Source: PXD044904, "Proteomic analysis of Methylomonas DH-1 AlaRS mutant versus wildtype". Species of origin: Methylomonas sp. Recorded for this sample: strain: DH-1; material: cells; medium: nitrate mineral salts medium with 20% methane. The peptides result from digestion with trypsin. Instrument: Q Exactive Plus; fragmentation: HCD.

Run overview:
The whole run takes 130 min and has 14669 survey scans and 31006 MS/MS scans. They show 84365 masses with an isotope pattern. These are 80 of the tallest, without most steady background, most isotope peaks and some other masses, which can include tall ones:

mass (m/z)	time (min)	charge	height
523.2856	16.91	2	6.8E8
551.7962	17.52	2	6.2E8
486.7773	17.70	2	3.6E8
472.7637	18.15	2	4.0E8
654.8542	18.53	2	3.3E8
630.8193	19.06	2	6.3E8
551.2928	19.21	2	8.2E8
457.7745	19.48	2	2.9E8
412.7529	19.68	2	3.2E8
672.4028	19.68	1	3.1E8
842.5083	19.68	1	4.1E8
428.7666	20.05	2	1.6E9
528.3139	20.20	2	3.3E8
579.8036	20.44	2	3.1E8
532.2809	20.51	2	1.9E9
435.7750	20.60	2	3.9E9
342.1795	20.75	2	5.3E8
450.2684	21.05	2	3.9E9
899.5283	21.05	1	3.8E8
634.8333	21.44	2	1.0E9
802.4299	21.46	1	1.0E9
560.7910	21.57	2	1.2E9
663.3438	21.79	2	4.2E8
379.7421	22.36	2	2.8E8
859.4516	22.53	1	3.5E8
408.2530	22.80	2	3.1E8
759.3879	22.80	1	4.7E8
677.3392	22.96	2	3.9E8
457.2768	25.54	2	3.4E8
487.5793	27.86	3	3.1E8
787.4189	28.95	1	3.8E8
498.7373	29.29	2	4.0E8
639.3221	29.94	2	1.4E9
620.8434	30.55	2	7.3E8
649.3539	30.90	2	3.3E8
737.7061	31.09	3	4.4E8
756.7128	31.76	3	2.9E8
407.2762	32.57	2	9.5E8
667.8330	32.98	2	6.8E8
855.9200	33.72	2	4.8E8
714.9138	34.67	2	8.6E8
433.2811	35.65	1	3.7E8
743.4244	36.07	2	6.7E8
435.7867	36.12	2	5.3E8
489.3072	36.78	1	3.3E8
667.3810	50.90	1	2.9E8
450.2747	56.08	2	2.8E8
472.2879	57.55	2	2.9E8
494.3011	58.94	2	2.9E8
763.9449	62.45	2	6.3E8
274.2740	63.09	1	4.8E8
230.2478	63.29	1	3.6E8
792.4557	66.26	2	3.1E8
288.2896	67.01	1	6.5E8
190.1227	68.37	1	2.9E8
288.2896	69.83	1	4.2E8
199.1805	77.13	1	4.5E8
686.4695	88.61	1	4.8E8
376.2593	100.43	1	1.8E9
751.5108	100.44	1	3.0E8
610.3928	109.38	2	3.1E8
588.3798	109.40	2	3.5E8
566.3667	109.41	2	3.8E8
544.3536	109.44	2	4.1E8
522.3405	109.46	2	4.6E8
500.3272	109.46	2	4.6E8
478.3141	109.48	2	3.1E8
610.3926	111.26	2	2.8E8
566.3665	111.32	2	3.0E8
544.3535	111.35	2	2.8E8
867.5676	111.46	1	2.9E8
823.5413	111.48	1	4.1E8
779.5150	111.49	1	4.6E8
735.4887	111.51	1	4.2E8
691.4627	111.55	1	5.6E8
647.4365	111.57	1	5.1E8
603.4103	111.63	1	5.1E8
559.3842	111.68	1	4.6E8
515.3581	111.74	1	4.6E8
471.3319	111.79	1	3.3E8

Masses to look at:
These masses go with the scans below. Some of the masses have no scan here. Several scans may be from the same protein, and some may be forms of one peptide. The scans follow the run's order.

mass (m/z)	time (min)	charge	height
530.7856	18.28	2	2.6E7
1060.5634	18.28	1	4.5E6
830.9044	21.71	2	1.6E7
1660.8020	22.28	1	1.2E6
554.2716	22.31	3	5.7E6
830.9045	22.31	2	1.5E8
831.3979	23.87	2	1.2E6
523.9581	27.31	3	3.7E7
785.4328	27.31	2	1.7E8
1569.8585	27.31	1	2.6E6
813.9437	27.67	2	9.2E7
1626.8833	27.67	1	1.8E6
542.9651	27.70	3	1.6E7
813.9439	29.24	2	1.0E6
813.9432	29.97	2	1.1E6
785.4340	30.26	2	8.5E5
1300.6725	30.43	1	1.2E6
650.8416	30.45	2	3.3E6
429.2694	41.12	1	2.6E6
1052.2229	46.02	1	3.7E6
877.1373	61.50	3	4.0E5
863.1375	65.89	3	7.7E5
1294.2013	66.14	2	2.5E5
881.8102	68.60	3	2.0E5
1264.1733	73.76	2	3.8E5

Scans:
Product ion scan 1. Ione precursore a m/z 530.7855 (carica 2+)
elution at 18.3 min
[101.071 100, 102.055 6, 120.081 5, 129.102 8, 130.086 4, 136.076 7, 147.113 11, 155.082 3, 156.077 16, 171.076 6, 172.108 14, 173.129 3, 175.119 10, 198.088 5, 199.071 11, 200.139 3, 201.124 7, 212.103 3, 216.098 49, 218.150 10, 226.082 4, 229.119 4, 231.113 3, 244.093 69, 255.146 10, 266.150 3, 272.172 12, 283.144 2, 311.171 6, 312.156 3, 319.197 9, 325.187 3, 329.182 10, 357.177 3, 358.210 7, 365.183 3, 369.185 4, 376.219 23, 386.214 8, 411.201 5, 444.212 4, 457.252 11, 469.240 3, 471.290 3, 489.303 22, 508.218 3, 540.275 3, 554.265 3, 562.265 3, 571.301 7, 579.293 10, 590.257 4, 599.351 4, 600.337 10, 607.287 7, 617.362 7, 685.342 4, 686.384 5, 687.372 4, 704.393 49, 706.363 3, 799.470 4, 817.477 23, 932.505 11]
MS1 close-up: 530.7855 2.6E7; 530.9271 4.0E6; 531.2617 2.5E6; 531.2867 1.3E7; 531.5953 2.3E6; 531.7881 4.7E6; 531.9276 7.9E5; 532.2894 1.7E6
Rank 1: [Carbamidomethyl]-ADISQLGTAK [probable, 85%]; alternatively none of these [outside chance, 15%]
Protein: Chaperonin GroEL (groEL, A0A177N0W5, Methylomonas koyamae)
Matched peaks: a1+ at 101.071, b2+ at 244.093, a2+ at 216.098, y7+ at 704.393, y8+ at 817.477, y4+ at 376.219, y5+ at 489.303, y9+ at 932.505, y1+ at 147.113, y6-NH3+ at 600.337, a3+ at 329.182, y2+ at 218.150, y3+ at 319.197, y1-H2O+ at 129.102, y2-NH3+ at 201.124, y6+ at 617.362, y4-H2O+ at 358.210, y7-H2O+ at 686.384, y8-H2O+ at 799.470, y7-NH3+ at 687.372, y6-H2O+ at 599.351, y1-NH3+ at 130.086, b2-H2O+ at 226.082, b4+ at 444.212, internal-DI at 229.119, b3+ at 357.177, y2-H2O+ at 200.139, y5-H2O+ at 471.290

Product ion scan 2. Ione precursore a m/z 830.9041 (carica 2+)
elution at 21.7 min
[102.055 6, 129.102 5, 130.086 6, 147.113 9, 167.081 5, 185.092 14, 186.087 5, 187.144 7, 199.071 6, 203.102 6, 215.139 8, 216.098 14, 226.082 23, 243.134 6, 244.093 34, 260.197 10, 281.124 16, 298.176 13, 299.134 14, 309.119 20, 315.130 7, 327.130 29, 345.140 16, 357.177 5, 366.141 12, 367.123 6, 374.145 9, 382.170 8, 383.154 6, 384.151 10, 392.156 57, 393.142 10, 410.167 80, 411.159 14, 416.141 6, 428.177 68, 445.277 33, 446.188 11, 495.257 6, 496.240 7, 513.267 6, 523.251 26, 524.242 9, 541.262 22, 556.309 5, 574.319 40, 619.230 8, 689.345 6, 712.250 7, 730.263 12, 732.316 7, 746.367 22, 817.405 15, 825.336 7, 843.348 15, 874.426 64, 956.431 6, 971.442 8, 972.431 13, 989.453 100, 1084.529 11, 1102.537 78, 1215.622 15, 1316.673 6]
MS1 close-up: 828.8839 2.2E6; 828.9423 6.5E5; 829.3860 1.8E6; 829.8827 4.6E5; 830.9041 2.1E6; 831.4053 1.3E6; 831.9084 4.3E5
Rank 1: ENTTIIDGAGDEGQIK [secure, 99%]
Protein: Chaperonin GroEL (groEL, A0A177N0W5, Methylomonas koyamae)
Matched peaks: y10+ at 989.453, y11+ at 1102.537, b4-H2O+ at 428.177, y9+ at 874.426, y5+ at 574.319, b2+ at 244.093, y4+ at 445.277, b3-H2O+ at 327.130, b2-H2O+ at 226.082, b5-H2O+ at 541.262, y7+ at 746.367, b3+ at 345.140, y8+ at 817.405, y12+ at 1215.622, internal-TT-H2O at 185.092, a2+ at 216.098, y10-NH3+ at 972.431, b4+ at 446.188, y11-H2O+ at 1084.529, y2+ at 260.197, y1+ at 147.113, y10-H2O+ at 971.442, internal-TI at 215.139, internal-TI-CO at 187.144, internal-EGQ at 315.130, y6+ at 689.345, y13+ at 1316.673, a1+ at 102.055, y1-NH3+ at 130.086, internal-TT at 203.102, internal-IDGA at 357.177, y5-H2O+ at 556.309, internal-GQ at 186.087, y1-H2O+ at 129.102

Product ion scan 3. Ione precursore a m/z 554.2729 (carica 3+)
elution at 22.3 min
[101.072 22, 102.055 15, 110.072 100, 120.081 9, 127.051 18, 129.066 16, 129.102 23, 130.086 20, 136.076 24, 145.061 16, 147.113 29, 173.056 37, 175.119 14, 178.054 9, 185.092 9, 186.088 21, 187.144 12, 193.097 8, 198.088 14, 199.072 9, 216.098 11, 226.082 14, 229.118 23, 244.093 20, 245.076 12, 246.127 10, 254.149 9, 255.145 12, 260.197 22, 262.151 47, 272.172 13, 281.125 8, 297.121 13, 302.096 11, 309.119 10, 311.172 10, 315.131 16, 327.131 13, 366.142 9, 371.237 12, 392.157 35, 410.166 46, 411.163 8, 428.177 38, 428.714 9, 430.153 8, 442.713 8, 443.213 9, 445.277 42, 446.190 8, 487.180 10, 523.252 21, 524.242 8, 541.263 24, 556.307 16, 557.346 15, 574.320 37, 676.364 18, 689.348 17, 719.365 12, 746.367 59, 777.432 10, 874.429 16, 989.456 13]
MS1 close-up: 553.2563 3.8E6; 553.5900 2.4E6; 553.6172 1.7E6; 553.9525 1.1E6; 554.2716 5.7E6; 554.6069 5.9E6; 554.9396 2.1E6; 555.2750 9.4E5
Same neutral mass as scan 2, in a different charge state. Shared peaks include that scan's y1+, y2+, y4+, y5+, y6+, y7+, y9+ and y10+.
Rank 1: ENTTIIDGAGDEGQIK [secure, 99%]
Protein: Chaperonin GroEL (groEL, A0A177N0W5, Methylomonas koyamae)
Matched peaks: y7+ at 746.367, y4+ at 445.277, b4-H2O+ at 428.177, y5+ at 574.320, y1+ at 147.113, b5-H2O+ at 541.263, y1-H2O+ at 129.102, immonium Q at 101.072, y2+ at 260.197, internal-GAG at 186.088, b2+ at 244.093, y1-NH3+ at 130.086, y6+ at 689.348, y5-H2O+ at 556.307, y9+ at 874.429, internal-EGQ at 315.131, a1+ at 102.055, b2-H2O+ at 226.082, b3-H2O+ at 327.131, internal-EGQ-H2O at 297.121, y10+ at 989.456, a2+ at 216.098, internal-GDE at 302.096, y9-H2O++ at 428.714, b4+ at 446.190

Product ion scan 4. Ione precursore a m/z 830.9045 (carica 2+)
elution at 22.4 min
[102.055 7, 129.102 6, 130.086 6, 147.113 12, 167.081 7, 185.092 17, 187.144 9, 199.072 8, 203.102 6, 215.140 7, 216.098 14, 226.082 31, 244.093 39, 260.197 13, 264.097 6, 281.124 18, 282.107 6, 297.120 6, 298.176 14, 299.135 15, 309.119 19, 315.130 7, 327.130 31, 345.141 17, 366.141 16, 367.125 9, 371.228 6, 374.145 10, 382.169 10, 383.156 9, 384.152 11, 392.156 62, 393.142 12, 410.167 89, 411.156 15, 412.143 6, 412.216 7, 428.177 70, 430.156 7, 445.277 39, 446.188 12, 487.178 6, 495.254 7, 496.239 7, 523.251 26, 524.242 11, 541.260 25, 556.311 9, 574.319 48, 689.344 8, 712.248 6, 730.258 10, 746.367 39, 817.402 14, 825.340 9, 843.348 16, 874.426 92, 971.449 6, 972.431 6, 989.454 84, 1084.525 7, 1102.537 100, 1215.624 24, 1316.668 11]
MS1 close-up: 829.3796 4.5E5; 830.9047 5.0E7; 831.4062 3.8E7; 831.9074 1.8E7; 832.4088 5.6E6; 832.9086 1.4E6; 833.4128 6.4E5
Same precursor as scan 2. Recurring here: scan 2's y6+, y7+, y8+, y9+, y10+, y11+, y12+ and y13+.
Rank 1: ENTTIIDGAGDEGQIK [secure, 99%]
Protein: Chaperonin GroEL (groEL, A0A177N0W5, Methylomonas koyamae)
Matched peaks: y11+ at 1102.537, y9+ at 874.426, y10+ at 989.454, b4-H2O+ at 428.177, y5+ at 574.319, y4+ at 445.277, b2+ at 244.093, y7+ at 746.367, b3-H2O+ at 327.130, b2-H2O+ at 226.082, b5-H2O+ at 541.260, y12+ at 1215.624, internal-TT-H2O at 185.092, b3+ at 345.141, y8+ at 817.402, a2+ at 216.098, y2+ at 260.197, b4+ at 446.188, y1+ at 147.113, y13+ at 1316.668, internal-TI-CO at 187.144, y5-H2O+ at 556.311, y6+ at 689.344, internal-EGQ at 315.130, internal-DEGQ at 430.156, internal-TI at 215.140, y11-H2O+ at 1084.525, a1+ at 102.055, internal-EGQ-H2O at 297.120, y10-NH3+ at 972.431, internal-TT at 203.102, y1-NH3+ at 130.086, y3-NH3+ at 371.228, y10-H2O+ at 971.449, y1-H2O+ at 129.102

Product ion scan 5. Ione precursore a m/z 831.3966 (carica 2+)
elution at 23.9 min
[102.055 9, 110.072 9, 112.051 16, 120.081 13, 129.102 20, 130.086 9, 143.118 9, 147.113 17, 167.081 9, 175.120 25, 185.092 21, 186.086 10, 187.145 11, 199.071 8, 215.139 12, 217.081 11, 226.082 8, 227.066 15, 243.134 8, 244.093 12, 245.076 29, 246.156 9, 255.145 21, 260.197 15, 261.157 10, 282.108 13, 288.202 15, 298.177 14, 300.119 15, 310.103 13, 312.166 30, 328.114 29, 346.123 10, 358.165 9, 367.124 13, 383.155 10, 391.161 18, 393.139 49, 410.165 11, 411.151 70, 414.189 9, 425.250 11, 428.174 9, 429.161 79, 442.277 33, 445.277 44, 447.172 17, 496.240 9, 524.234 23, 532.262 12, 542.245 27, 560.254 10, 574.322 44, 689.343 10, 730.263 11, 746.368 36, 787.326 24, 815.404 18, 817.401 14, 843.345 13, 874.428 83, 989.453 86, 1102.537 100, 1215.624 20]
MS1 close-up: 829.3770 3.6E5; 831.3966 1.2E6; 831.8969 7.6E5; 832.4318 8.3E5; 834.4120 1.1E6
Compared with scan 3, this peptide measures about 0.98 Da heavier. The peaks in common include that scan's y1+, y2+, y4+, y5+, y6+, y7+, y9+ and y10+. Shifted by that mass: that scan's b2+ to 245.076, b4+ to 447.172.
Rank 1: EN[Deamidated]TTIIDGAGDEGQIK [probable, 95%]
Protein: Chaperonin GroEL (groEL, A0A177N0W5, Methylomonas koyamae)
Matched peaks: y11+ at 1102.537, y10+ at 989.453, y9+ at 874.428, b4-H2O+ at 429.161, y4+ at 445.277, y5+ at 574.322, y7+ at 746.368, b3-H2O+ at 328.114, b2+ at 245.076, b5-H2O+ at 542.245, y12+ at 1215.624, y1-H2O+ at 129.102, b4+ at 447.172, y1+ at 147.113, y2+ at 260.197, b2-H2O+ at 227.066, y8+ at 817.401, a5+ at 532.262, internal-TI at 215.139, internal-DGA at 244.093, internal-TI-CO at 187.145, a2+ at 217.081, internal-GQ at 186.086, b3+ at 346.123, y6+ at 689.343, b5+ at 560.254, a1+ at 102.055, y1-NH3+ at 130.086

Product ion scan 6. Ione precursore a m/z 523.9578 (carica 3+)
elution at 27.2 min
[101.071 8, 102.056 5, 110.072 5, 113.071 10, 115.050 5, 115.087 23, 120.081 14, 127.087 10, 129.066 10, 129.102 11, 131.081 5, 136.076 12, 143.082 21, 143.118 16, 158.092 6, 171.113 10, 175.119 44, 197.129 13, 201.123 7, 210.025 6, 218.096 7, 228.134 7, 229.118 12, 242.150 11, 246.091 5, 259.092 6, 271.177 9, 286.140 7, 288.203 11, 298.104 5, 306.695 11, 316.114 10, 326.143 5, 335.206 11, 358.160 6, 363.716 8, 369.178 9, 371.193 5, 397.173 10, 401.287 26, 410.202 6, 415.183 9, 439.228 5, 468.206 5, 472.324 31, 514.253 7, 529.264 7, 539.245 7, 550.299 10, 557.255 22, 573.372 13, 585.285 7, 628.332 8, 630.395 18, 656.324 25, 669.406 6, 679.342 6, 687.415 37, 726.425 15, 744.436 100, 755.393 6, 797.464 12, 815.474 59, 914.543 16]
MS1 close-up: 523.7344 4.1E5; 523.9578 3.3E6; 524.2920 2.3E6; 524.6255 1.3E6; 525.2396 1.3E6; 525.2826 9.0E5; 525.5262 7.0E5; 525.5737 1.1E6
Rank 1: AAVEEGVVAGGGTALIR [secure, 99%]
Protein: Chaperonin GroEL (groEL, A0A177N0W5, Methylomonas koyamae)
Matched peaks: y8+ at 744.436, y9+ at 815.474, y1+ at 175.119, y7+ at 687.415, y4+ at 472.324, y3+ at 401.287, b7+ at 656.324, a2+ at 115.087, b6+ at 557.255, b2+ at 143.082, y6+ at 630.395, internal-AV-CO at 143.118, y10+ at 914.543, y8-H2O+ at 726.425, y5+ at 573.372, y9-H2O+ at 797.464, internal-VE at 229.118, b3+ at 242.150, y7-H2O++ at 335.206, y6-H2O++ at 306.695, y2+ at 288.203, internal-AV at 171.113, internal-EEG at 316.114, internal-AG at 129.066, internal-VEEG at 415.183, y2-NH3+ at 271.177, y8-H2O++ at 363.716, a7+ at 628.332, internal-AG-CO at 101.071, internal-EGV at 286.140, b6-H2O+ at 539.245, internal-VAG at 228.134, internal-VE-CO at 201.123, a6+ at 529.264, y1-NH3+ at 158.092, y7-H2O+ at 669.406, internal-EE at 259.092, internal-VEE at 358.160, b8+ at 755.393, b4+ at 371.193, internal-GG at 115.050, immonium E at 102.056, internal-EEG-H2O at 298.104

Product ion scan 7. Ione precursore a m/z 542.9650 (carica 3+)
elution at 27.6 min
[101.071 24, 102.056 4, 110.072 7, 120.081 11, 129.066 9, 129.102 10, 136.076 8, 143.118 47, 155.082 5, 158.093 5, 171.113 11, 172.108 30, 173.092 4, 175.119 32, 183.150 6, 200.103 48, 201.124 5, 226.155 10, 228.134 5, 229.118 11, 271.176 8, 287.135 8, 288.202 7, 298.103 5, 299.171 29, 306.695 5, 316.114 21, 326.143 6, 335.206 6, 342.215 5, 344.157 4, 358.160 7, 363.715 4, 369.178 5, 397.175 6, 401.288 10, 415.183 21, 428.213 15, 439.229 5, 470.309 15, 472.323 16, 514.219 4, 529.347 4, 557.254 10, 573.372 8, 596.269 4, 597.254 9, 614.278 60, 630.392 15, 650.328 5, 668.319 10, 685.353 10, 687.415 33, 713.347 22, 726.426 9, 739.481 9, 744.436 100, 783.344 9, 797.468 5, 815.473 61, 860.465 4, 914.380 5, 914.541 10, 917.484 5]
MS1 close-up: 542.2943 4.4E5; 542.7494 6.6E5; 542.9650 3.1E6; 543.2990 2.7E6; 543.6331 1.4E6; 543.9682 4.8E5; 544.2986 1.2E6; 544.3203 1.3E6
Relative to scan 6, the neutral mass is about 57.02 Da heavier. Shared peaks include that scan's y3+, y4+, y5+, y6+, y7+, y8+, y9+ and y10+. Shifted by that mass: scan 6's b2+ to 200.103, b3+ to 299.171, b4+ to 428.213, b6+ to 614.278, b7+ to 713.347.
Rank 1: [Carbamidomethyl]-AAVEEGVVAGGGTALIR [probable, 90%]
Protein: Chaperonin GroEL (groEL, A0A177N0W5, Methylomonas koyamae)
Matched peaks: y8+ at 744.436, y9+ at 815.473, b6+ at 614.278, b2+ at 200.103, internal-AV-CO at 143.118, y7+ at 687.415, y1+ at 175.119, a2+ at 172.108, b3+ at 299.171, a1+ at 101.071, b7+ at 713.347, internal-EEG at 316.114, internal-VEEG at 415.183, y4+ at 472.323, b4+ at 428.213, y6+ at 630.392, internal-AV at 171.113, internal-VE at 229.118, b5+ at 557.254, a7+ at 685.353, y10+ at 914.541, y3+ at 401.288, y8-H2O+ at 726.426, b1+ at 129.066, internal-GGTA at 287.135, y5+ at 573.372, a3+ at 271.176, y2+ at 288.202, internal-VEE at 358.160, y7-H2O++ at 335.206, y9-H2O+ at 797.468, y6-H2O++ at 306.695, y1-NH3+ at 158.093, internal-EEG-H2O at 298.103, internal-VE-CO at 201.124, internal-VAG at 228.134, internal-TA-H2O at 155.082, y8-H2O++ at 363.715, b6-H2O+ at 596.269, immonium E at 102.056, internal-TA at 173.092

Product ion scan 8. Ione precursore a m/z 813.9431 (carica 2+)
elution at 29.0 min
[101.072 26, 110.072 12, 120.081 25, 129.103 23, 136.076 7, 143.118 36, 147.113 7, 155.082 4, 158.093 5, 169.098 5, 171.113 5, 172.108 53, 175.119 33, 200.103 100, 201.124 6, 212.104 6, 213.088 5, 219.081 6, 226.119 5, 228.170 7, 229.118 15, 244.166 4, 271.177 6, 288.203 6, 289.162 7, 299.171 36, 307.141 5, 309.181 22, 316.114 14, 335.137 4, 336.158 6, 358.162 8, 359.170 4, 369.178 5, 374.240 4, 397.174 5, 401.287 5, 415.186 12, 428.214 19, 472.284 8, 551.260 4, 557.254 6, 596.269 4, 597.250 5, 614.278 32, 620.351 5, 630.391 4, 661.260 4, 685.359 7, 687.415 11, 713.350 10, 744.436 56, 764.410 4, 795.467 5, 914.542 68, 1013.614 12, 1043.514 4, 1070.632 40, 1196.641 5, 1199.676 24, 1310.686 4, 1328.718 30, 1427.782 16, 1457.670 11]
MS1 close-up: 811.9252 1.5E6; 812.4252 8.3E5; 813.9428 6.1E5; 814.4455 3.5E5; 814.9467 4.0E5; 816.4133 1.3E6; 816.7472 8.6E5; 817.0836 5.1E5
Same neutral mass as scan 7, in a different charge state. Shared peaks include that scan's b7+, y1+, y2+, y3+, y6+, y7+, y8+ and y10+.
Rank 1: [Carbamidomethyl]-AAVEEGVVAGGGTALIR [favoured, 70%]; alternatively none of these [outside chance, 30%]
Protein: Chaperonin GroEL (groEL, A0A177N0W5, Methylomonas koyamae), if the peptide is right
Matched peaks: b2+ at 200.103, y10+ at 914.542, y8+ at 744.436, a2+ at 172.108, y12+ at 1070.632, internal-AV-CO at 143.118, b3+ at 299.171, y1+ at 175.119, b6+ at 614.278, y14+ at 1328.718, a1+ at 101.072, y13+ at 1199.676, b4+ at 428.214, y15+ at 1427.782, internal-VE at 229.118, internal-EEG at 316.114, internal-VEEG at 415.186, y11+ at 1013.614, y7+ at 687.415, b7+ at 713.350, internal-VEE at 358.162, b5+ at 557.254, a3+ at 271.177, y2+ at 288.203, internal-VE-CO at 201.124, y3+ at 401.287, internal-AV at 171.113, y1-NH3+ at 158.093, b6-H2O+ at 596.269, y6+ at 630.391

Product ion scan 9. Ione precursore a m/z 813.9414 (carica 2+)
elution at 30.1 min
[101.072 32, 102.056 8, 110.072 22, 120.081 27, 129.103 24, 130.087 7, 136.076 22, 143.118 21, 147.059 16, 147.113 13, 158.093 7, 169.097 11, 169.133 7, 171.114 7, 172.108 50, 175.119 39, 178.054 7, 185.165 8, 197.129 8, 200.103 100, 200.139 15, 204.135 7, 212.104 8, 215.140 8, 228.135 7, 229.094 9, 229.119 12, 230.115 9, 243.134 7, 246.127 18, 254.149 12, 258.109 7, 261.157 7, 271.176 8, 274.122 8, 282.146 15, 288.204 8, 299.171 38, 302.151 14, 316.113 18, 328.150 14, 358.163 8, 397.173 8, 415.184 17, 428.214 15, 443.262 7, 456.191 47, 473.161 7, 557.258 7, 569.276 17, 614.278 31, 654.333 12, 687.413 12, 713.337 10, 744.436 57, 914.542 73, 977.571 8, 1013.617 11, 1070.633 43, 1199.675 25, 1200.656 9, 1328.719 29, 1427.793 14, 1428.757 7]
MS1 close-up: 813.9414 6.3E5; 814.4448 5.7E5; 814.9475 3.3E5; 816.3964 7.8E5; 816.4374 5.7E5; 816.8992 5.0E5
Same neutral mass as scan 7, at another charge, but 2 min later. The peaks in common include scan 7's b4+, b5+, b6+, y1+, y2+, y7+, y8+ and y10+.
Rank 1: [Carbamidomethyl]-AAVEEGVVAGGGTALIR [favoured, 75%]; alternatively none of these [outside chance, 25%]
Protein: Chaperonin GroEL (groEL, A0A177N0W5, Methylomonas koyamae), if the peptide is right
Matched peaks: b2+ at 200.103, y10+ at 914.542, y8+ at 744.436, a2+ at 172.108, y12+ at 1070.633, y1+ at 175.119, b3+ at 299.171, a1+ at 101.072, b6+ at 614.278, y14+ at 1328.719, y13+ at 1199.675, internal-AV-CO at 143.118, internal-EEG at 316.113, internal-VEEG at 415.184, b4+ at 428.214, y15+ at 1427.793, internal-VE at 229.119, y7+ at 687.413, y11+ at 1013.617, internal-GTA at 230.115, immonium E at 102.056, internal-VEE at 358.163, y2+ at 288.204, internal-GTA-H2O at 212.104, a3+ at 271.176, internal-VAG at 228.135, internal-AV at 171.114, b5+ at 557.258, y1-NH3+ at 158.093

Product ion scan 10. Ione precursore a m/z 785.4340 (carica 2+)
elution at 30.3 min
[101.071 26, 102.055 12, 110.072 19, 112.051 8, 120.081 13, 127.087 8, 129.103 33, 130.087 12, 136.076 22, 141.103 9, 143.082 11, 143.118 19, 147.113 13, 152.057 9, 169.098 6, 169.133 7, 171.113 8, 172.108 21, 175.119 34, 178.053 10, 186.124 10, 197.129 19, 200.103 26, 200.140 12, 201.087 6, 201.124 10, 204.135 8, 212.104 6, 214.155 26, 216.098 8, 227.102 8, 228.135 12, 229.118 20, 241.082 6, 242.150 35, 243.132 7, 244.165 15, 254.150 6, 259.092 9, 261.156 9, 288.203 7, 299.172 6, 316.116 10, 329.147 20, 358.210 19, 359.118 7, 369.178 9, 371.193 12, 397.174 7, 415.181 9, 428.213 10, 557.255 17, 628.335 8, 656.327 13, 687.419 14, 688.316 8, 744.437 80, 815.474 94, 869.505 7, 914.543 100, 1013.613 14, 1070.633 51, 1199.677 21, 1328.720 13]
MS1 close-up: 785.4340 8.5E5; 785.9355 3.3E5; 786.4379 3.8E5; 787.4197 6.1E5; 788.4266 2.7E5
The same neutral mass as scan 6, at another charge, but 3 min later. Recurring here: scan 6's b6+, b7+, y1+, y2+, y7+, y8+, y9+ and y10+.
Rank 1: AAVEEGVVAGGGTALIR [secure, 99%]
Protein: Chaperonin GroEL (groEL, A0A177N0W5, Methylomonas koyamae)
Matched peaks: y10+ at 914.543, y9+ at 815.474, y8+ at 744.437, y12+ at 1070.633, b3+ at 242.150, y1+ at 175.119, a3+ at 214.155, y13+ at 1199.677, internal-VE at 229.118, internal-AV-CO at 143.118, b6+ at 557.255, y7+ at 687.419, y11+ at 1013.613, b7+ at 656.327, y14+ at 1328.720, internal-VAG at 228.135, b4+ at 371.193, immonium E at 102.055, b2+ at 143.082, internal-EEG at 316.116, internal-VE-CO at 201.124, internal-EE at 259.092, internal-VEEG at 415.181, internal-AV at 171.113, a7+ at 628.335, internal-GGT at 216.098, y2+ at 288.203, internal-EE-H2O at 241.082

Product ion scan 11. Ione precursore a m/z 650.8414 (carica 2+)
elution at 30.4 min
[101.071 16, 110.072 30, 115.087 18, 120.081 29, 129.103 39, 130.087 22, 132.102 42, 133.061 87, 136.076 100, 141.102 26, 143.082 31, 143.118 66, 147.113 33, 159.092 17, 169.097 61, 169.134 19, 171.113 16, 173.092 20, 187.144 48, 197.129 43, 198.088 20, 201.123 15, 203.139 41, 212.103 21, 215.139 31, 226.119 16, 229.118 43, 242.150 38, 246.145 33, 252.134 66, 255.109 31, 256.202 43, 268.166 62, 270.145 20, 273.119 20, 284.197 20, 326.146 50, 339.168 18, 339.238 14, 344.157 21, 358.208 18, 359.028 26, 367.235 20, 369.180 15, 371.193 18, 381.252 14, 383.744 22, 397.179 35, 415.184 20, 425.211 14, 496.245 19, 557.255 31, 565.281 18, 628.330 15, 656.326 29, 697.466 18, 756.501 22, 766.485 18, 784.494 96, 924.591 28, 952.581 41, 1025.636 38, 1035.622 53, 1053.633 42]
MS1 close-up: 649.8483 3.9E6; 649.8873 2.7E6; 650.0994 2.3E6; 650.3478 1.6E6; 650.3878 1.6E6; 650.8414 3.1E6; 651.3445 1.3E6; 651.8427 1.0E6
Against scan 6, the neutral mass is about 269.18 Da lighter. Recurring here: that scan's b2+, b3+, b4+, b6+ and b7+. Moved by the same mass: scan 6's y3+ to 132.102 (y1+ here), y4+ to 203.139 (y2+ here).
Rank 1: AAVEEGVVAGGGTAL [probable, 90%]
Protein: Chaperonin GroEL (groEL, A0A177N0W5, Methylomonas koyamae)
Matched peaks: y1+ at 132.102, y2+ at 203.139, b3+ at 242.150, b6+ at 557.255, b2+ at 143.082, b7+ at 656.326, a2+ at 115.087, b4+ at 371.193, a7+ at 628.330

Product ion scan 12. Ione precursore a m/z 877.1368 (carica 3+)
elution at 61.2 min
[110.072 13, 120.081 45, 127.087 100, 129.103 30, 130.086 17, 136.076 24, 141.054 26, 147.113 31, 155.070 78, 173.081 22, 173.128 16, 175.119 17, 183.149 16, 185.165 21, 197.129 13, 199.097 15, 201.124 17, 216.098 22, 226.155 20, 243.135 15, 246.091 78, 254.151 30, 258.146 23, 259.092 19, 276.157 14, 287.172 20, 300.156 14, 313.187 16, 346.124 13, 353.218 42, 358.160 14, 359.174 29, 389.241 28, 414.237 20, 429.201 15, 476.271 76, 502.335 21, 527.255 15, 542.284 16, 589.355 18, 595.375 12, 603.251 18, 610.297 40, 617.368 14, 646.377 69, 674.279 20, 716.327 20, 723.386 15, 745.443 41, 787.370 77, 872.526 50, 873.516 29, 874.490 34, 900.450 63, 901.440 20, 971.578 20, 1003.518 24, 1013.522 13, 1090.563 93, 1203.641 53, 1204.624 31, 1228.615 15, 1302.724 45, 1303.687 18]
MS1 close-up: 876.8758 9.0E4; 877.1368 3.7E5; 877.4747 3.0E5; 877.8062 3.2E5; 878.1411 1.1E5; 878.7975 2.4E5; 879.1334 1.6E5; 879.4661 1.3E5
Rank 1: [Carbamyl]-AMLEDIAILTGGVVISEEVGLSLEK [favoured, 65%]; alternatively none of these [outside chance, 35%]
Protein: Chaperonin GroEL (groEL, A0A177N0W5, Methylomonas koyamae), if the peptide is right
Matched peaks: y10+ at 1090.563, b2+ at 246.091, b7+ at 787.370, y4+ at 476.271, y6+ at 646.377, b8+ at 900.450, y11+ at 1203.641, y12+ at 1302.724, y7+ at 745.443, y8+ at 874.490, y1+ at 147.113, y1-H2O+ at 129.103, b3+ at 359.174, y3+ at 389.241, y9+ at 1003.518, y2-H2O+ at 258.146, internal-TGG at 216.098, b6+ at 716.327, internal-EE at 259.092, y5+ at 589.355, b5+ at 603.251, y1-NH3+ at 130.086, internal-IS at 201.124, internal-GGVV at 313.187, internal-IS-CO at 173.128, internal-EDIA at 429.201, b12+ at 1228.615, internal-LE at 243.135, internal-DIA at 300.156, internal-LED at 358.160, y2+ at 276.157, b9+ at 1013.522, internal-SEE at 346.124

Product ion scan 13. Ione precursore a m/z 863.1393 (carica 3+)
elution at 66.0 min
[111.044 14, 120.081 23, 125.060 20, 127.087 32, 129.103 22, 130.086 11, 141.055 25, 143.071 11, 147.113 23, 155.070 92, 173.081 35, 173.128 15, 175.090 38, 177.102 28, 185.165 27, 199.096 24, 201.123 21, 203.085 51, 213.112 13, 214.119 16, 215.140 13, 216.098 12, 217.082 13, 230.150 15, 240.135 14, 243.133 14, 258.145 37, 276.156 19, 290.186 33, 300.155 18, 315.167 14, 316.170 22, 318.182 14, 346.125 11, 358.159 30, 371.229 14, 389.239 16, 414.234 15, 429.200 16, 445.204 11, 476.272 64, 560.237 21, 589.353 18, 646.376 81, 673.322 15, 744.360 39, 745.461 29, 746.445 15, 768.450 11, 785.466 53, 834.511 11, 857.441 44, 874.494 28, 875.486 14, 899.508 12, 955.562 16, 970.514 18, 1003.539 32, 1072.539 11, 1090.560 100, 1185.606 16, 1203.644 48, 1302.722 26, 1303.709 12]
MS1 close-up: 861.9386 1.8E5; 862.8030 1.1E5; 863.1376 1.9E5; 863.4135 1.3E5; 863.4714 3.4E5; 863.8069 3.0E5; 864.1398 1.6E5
Rank 1: AMLEDIAILTGGVVISEEVGLSLEK selected as M+1 [secure, 99%]
Protein: Chaperonin GroEL (groEL, A0A177N0W5, Methylomonas koyamae)
Matched peaks: y10+ at 1090.560, y6+ at 646.376, y4+ at 476.272, b2+ at 203.085, y11+ at 1203.644, b8+ at 857.441, b7+ at 744.360, a2+ at 175.090, y2-H2O+ at 258.145, y9+ at 1003.539, internal-LED at 358.159, y8+ at 874.494, y12+ at 1302.722, y1+ at 147.113, b3+ at 316.170, y1-H2O+ at 129.103, internal-IS at 201.123, b5+ at 560.237, y2+ at 276.156, y5+ at 589.353, b9+ at 970.514, internal-DIA at 300.155, internal-GGV at 214.119, b12+ at 1185.606, internal-EDIA at 429.200, y3+ at 389.239, b6+ at 673.322, internal-IS-CO at 173.128, internal-LE at 243.133, internal-TGGV at 315.167, y3-H2O+ at 371.229, internal-LT at 215.140, internal-SE at 217.082, internal-TGG at 216.098, b4+ at 445.204, y1-NH3+ at 130.086, internal-SEE at 346.125, y10-H2O+ at 1072.539

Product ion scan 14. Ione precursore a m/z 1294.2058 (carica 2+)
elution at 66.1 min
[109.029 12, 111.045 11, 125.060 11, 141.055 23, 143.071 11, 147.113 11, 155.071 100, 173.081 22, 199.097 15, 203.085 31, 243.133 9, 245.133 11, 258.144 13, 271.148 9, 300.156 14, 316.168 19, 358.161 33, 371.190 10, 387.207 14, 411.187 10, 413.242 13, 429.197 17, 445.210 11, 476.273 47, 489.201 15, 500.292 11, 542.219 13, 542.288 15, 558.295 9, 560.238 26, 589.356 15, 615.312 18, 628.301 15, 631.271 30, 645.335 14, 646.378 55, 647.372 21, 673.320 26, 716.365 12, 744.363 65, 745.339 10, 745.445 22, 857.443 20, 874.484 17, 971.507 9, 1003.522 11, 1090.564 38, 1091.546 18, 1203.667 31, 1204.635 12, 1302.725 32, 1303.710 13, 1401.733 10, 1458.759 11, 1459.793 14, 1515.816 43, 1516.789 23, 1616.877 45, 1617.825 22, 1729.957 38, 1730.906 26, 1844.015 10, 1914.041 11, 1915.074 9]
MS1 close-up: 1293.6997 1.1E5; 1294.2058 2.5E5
Rank 1: AMLEDIAILTGGVVISEEVGLSLEK selected as M+1 [secure, 99%]
Protein: Chaperonin GroEL (groEL, A0A177N0W5, Methylomonas koyamae)
Matched peaks: b7+ at 744.363, y6+ at 646.378, y4+ at 476.273, y16+ at 1616.877, y15+ at 1515.816, y17+ at 1729.957, y10+ at 1090.564, internal-LED at 358.161, y12+ at 1302.725, b2+ at 203.085, y11+ at 1203.667, b5+ at 560.238, b6+ at 673.320, y7+ at 745.445, b8+ at 857.443, b3+ at 316.168, internal-EDIA at 429.197, y8+ at 874.484, y5+ at 589.356, internal-MLED at 489.201, internal-DIA at 300.156, b5-H2O+ at 542.219, y2-H2O+ at 258.144, internal-DIAI at 413.242, a7+ at 716.365, y1+ at 147.113, internal-ML at 245.133, y19+ at 1914.041, b4+ at 445.210, y9+ at 1003.522, internal-LE at 243.133

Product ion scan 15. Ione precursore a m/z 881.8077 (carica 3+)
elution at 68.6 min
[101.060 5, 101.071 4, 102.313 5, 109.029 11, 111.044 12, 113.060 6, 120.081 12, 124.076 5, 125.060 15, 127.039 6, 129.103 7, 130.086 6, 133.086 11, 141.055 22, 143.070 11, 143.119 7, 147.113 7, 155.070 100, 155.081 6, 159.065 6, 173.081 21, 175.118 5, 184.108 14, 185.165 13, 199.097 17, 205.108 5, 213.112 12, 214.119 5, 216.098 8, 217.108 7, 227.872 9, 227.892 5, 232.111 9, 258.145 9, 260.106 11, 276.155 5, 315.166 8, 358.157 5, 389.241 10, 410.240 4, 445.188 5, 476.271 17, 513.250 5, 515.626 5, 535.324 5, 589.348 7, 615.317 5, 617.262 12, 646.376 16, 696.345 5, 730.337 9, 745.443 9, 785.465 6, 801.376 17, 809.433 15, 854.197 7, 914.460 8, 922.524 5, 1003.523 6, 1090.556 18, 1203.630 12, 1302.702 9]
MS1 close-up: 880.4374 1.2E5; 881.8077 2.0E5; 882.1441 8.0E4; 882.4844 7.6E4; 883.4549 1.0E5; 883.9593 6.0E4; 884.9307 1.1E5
Rank 1: [Carbamidomethyl]-AMLEDIAILTGGVVISEEVGLSLEK [favoured, 65%]; alternatively none of these [outside chance, 35%]
Protein: Chaperonin GroEL (groEL, A0A177N0W5, Methylomonas koyamae), if the peptide is right
Matched peaks: y10+ at 1090.556, b7+ at 801.376, y4+ at 476.271, y6+ at 646.376, y11+ at 1203.630, b5+ at 617.262, b2+ at 260.106, y3+ at 389.241, b6+ at 730.337, y12+ at 1302.702, y2-H2O+ at 258.145, a2+ at 232.111, y7+ at 745.443, b8+ at 914.460, internal-TGGV at 315.166, internal-TGG at 216.098, y1+ at 147.113, y5+ at 589.348, y1-H2O+ at 129.103, y9+ at 1003.523, y1-NH3+ at 130.086, internal-SEEV at 445.188, y2+ at 276.155, internal-GGV at 214.119, internal-LED at 358.157, a1+ at 101.071

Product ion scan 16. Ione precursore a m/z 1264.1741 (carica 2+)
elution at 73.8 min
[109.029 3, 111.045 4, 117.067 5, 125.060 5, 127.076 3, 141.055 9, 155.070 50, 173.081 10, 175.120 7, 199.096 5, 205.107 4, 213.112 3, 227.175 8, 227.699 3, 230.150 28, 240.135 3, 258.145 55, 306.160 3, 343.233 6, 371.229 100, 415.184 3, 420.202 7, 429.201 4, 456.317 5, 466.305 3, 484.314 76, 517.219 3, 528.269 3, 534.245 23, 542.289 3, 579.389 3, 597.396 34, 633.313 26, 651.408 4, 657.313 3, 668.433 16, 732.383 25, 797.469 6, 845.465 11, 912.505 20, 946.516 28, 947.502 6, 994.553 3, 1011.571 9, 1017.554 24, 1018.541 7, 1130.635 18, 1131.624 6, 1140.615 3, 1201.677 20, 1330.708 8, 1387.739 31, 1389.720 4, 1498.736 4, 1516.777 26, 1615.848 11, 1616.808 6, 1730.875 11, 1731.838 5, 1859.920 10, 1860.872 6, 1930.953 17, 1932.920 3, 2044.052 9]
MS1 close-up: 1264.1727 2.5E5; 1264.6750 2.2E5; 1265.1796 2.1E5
Rank 1: [Carbamidomethyl]-SLLIIAEDVEGEALATLVVNNMR [favoured, 70%]; alternatively none of these [outside chance, 30%]
Protein: Chaperonin GroEL (groEL, A0A177N0W5, Methylomonas koyamae), if the peptide is right
Matched peaks: b3+ at 371.229, b4+ at 484.314, b2+ at 258.145, b5+ at 597.396, y13+ at 1387.739, y8+ at 946.516, a2+ at 230.150, y14+ at 1516.777, y5+ at 633.313, y6+ at 732.383, y9+ at 1017.554, y4+ at 534.245, b8+ at 912.505, y11+ at 1201.677, y10+ at 1130.635, y18+ at 1930.953, b6+ at 668.433, y16+ at 1730.875, y15+ at 1615.848, y7+ at 845.465, y17+ at 1859.920, b9+ at 1011.571, y19+ at 2044.052, internal-LL at 227.175, y12+ at 1330.708, y3+ at 420.202, y1+ at 175.120, b7+ at 797.469, a3+ at 343.233, a1+ at 117.067, a4+ at 456.317, internal-IAED at 429.201, b2-H2O+ at 240.135, y4-NH3+ at 517.219, b5-H2O+ at 579.389, y2+ at 306.160, internal-AEDV at 415.184, b10+ at 1140.615, b4-H2O+ at 466.305

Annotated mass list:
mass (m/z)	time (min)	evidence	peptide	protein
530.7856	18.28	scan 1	[Carbamidomethyl]-ADISQLGTAK	groEL
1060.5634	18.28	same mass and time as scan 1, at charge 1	[Carbamidomethyl]-ADISQLGTAK	groEL
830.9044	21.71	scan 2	ENTTIIDGAGDEGQIK	groEL
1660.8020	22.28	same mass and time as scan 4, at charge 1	ENTTIIDGAGDEGQIK	groEL
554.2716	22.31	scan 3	ENTTIIDGAGDEGQIK	groEL
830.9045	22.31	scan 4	ENTTIIDGAGDEGQIK	groEL
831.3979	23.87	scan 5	EN[Deamidated]TTIIDGAGDEGQIK	groEL
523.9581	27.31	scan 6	AAVEEGVVAGGGTALIR	groEL
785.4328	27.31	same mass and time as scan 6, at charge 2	AAVEEGVVAGGGTALIR	groEL
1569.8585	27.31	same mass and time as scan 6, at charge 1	AAVEEGVVAGGGTALIR	groEL
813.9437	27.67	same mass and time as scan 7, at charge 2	[Carbamidomethyl]-AAVEEGVVAGGGTALIR	groEL
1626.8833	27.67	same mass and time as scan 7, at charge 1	[Carbamidomethyl]-AAVEEGVVAGGGTALIR	groEL
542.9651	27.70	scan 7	[Carbamidomethyl]-AAVEEGVVAGGGTALIR	groEL
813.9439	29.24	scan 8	[Carbamidomethyl]-AAVEEGVVAGGGTALIR (uncertain)	groEL, if the peptide is right
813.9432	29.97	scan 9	[Carbamidomethyl]-AAVEEGVVAGGGTALIR (uncertain)	groEL, if the peptide is right
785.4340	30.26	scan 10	AAVEEGVVAGGGTALIR	groEL
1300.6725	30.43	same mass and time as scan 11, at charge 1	AAVEEGVVAGGGTAL	groEL
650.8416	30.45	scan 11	AAVEEGVVAGGGTAL	groEL
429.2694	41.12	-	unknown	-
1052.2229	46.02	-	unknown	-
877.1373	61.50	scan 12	[Carbamyl]-AMLEDIAILTGGVVISEEVGLSLEK (uncertain)	groEL, if the peptide is right
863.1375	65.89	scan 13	AMLEDIAILTGGVVISEEVGLSLEK selected as M+1	groEL
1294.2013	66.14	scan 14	AMLEDIAILTGGVVISEEVGLSLEK selected as M+1	groEL
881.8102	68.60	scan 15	[Carbamidomethyl]-AMLEDIAILTGGVVISEEVGLSLEK (uncertain)	groEL, if the peptide is right
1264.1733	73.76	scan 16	[Carbamidomethyl]-SLLIIAEDVEGEALATLVVNNMR (uncertain)	groEL, if the peptide is right

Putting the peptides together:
- Scans 1, 2, 3, 4, 5, 6, 7, 10, 11, 13 and 14: 5 peptides of Chaperonin GroEL (groEL, A0A177N0W5, Methylomonas koyamae). These scans cover residues 287-321, 328-343 and 405-421 of its 546 residues. Scans 8, 9, 12, 15 and 16 may belong here too.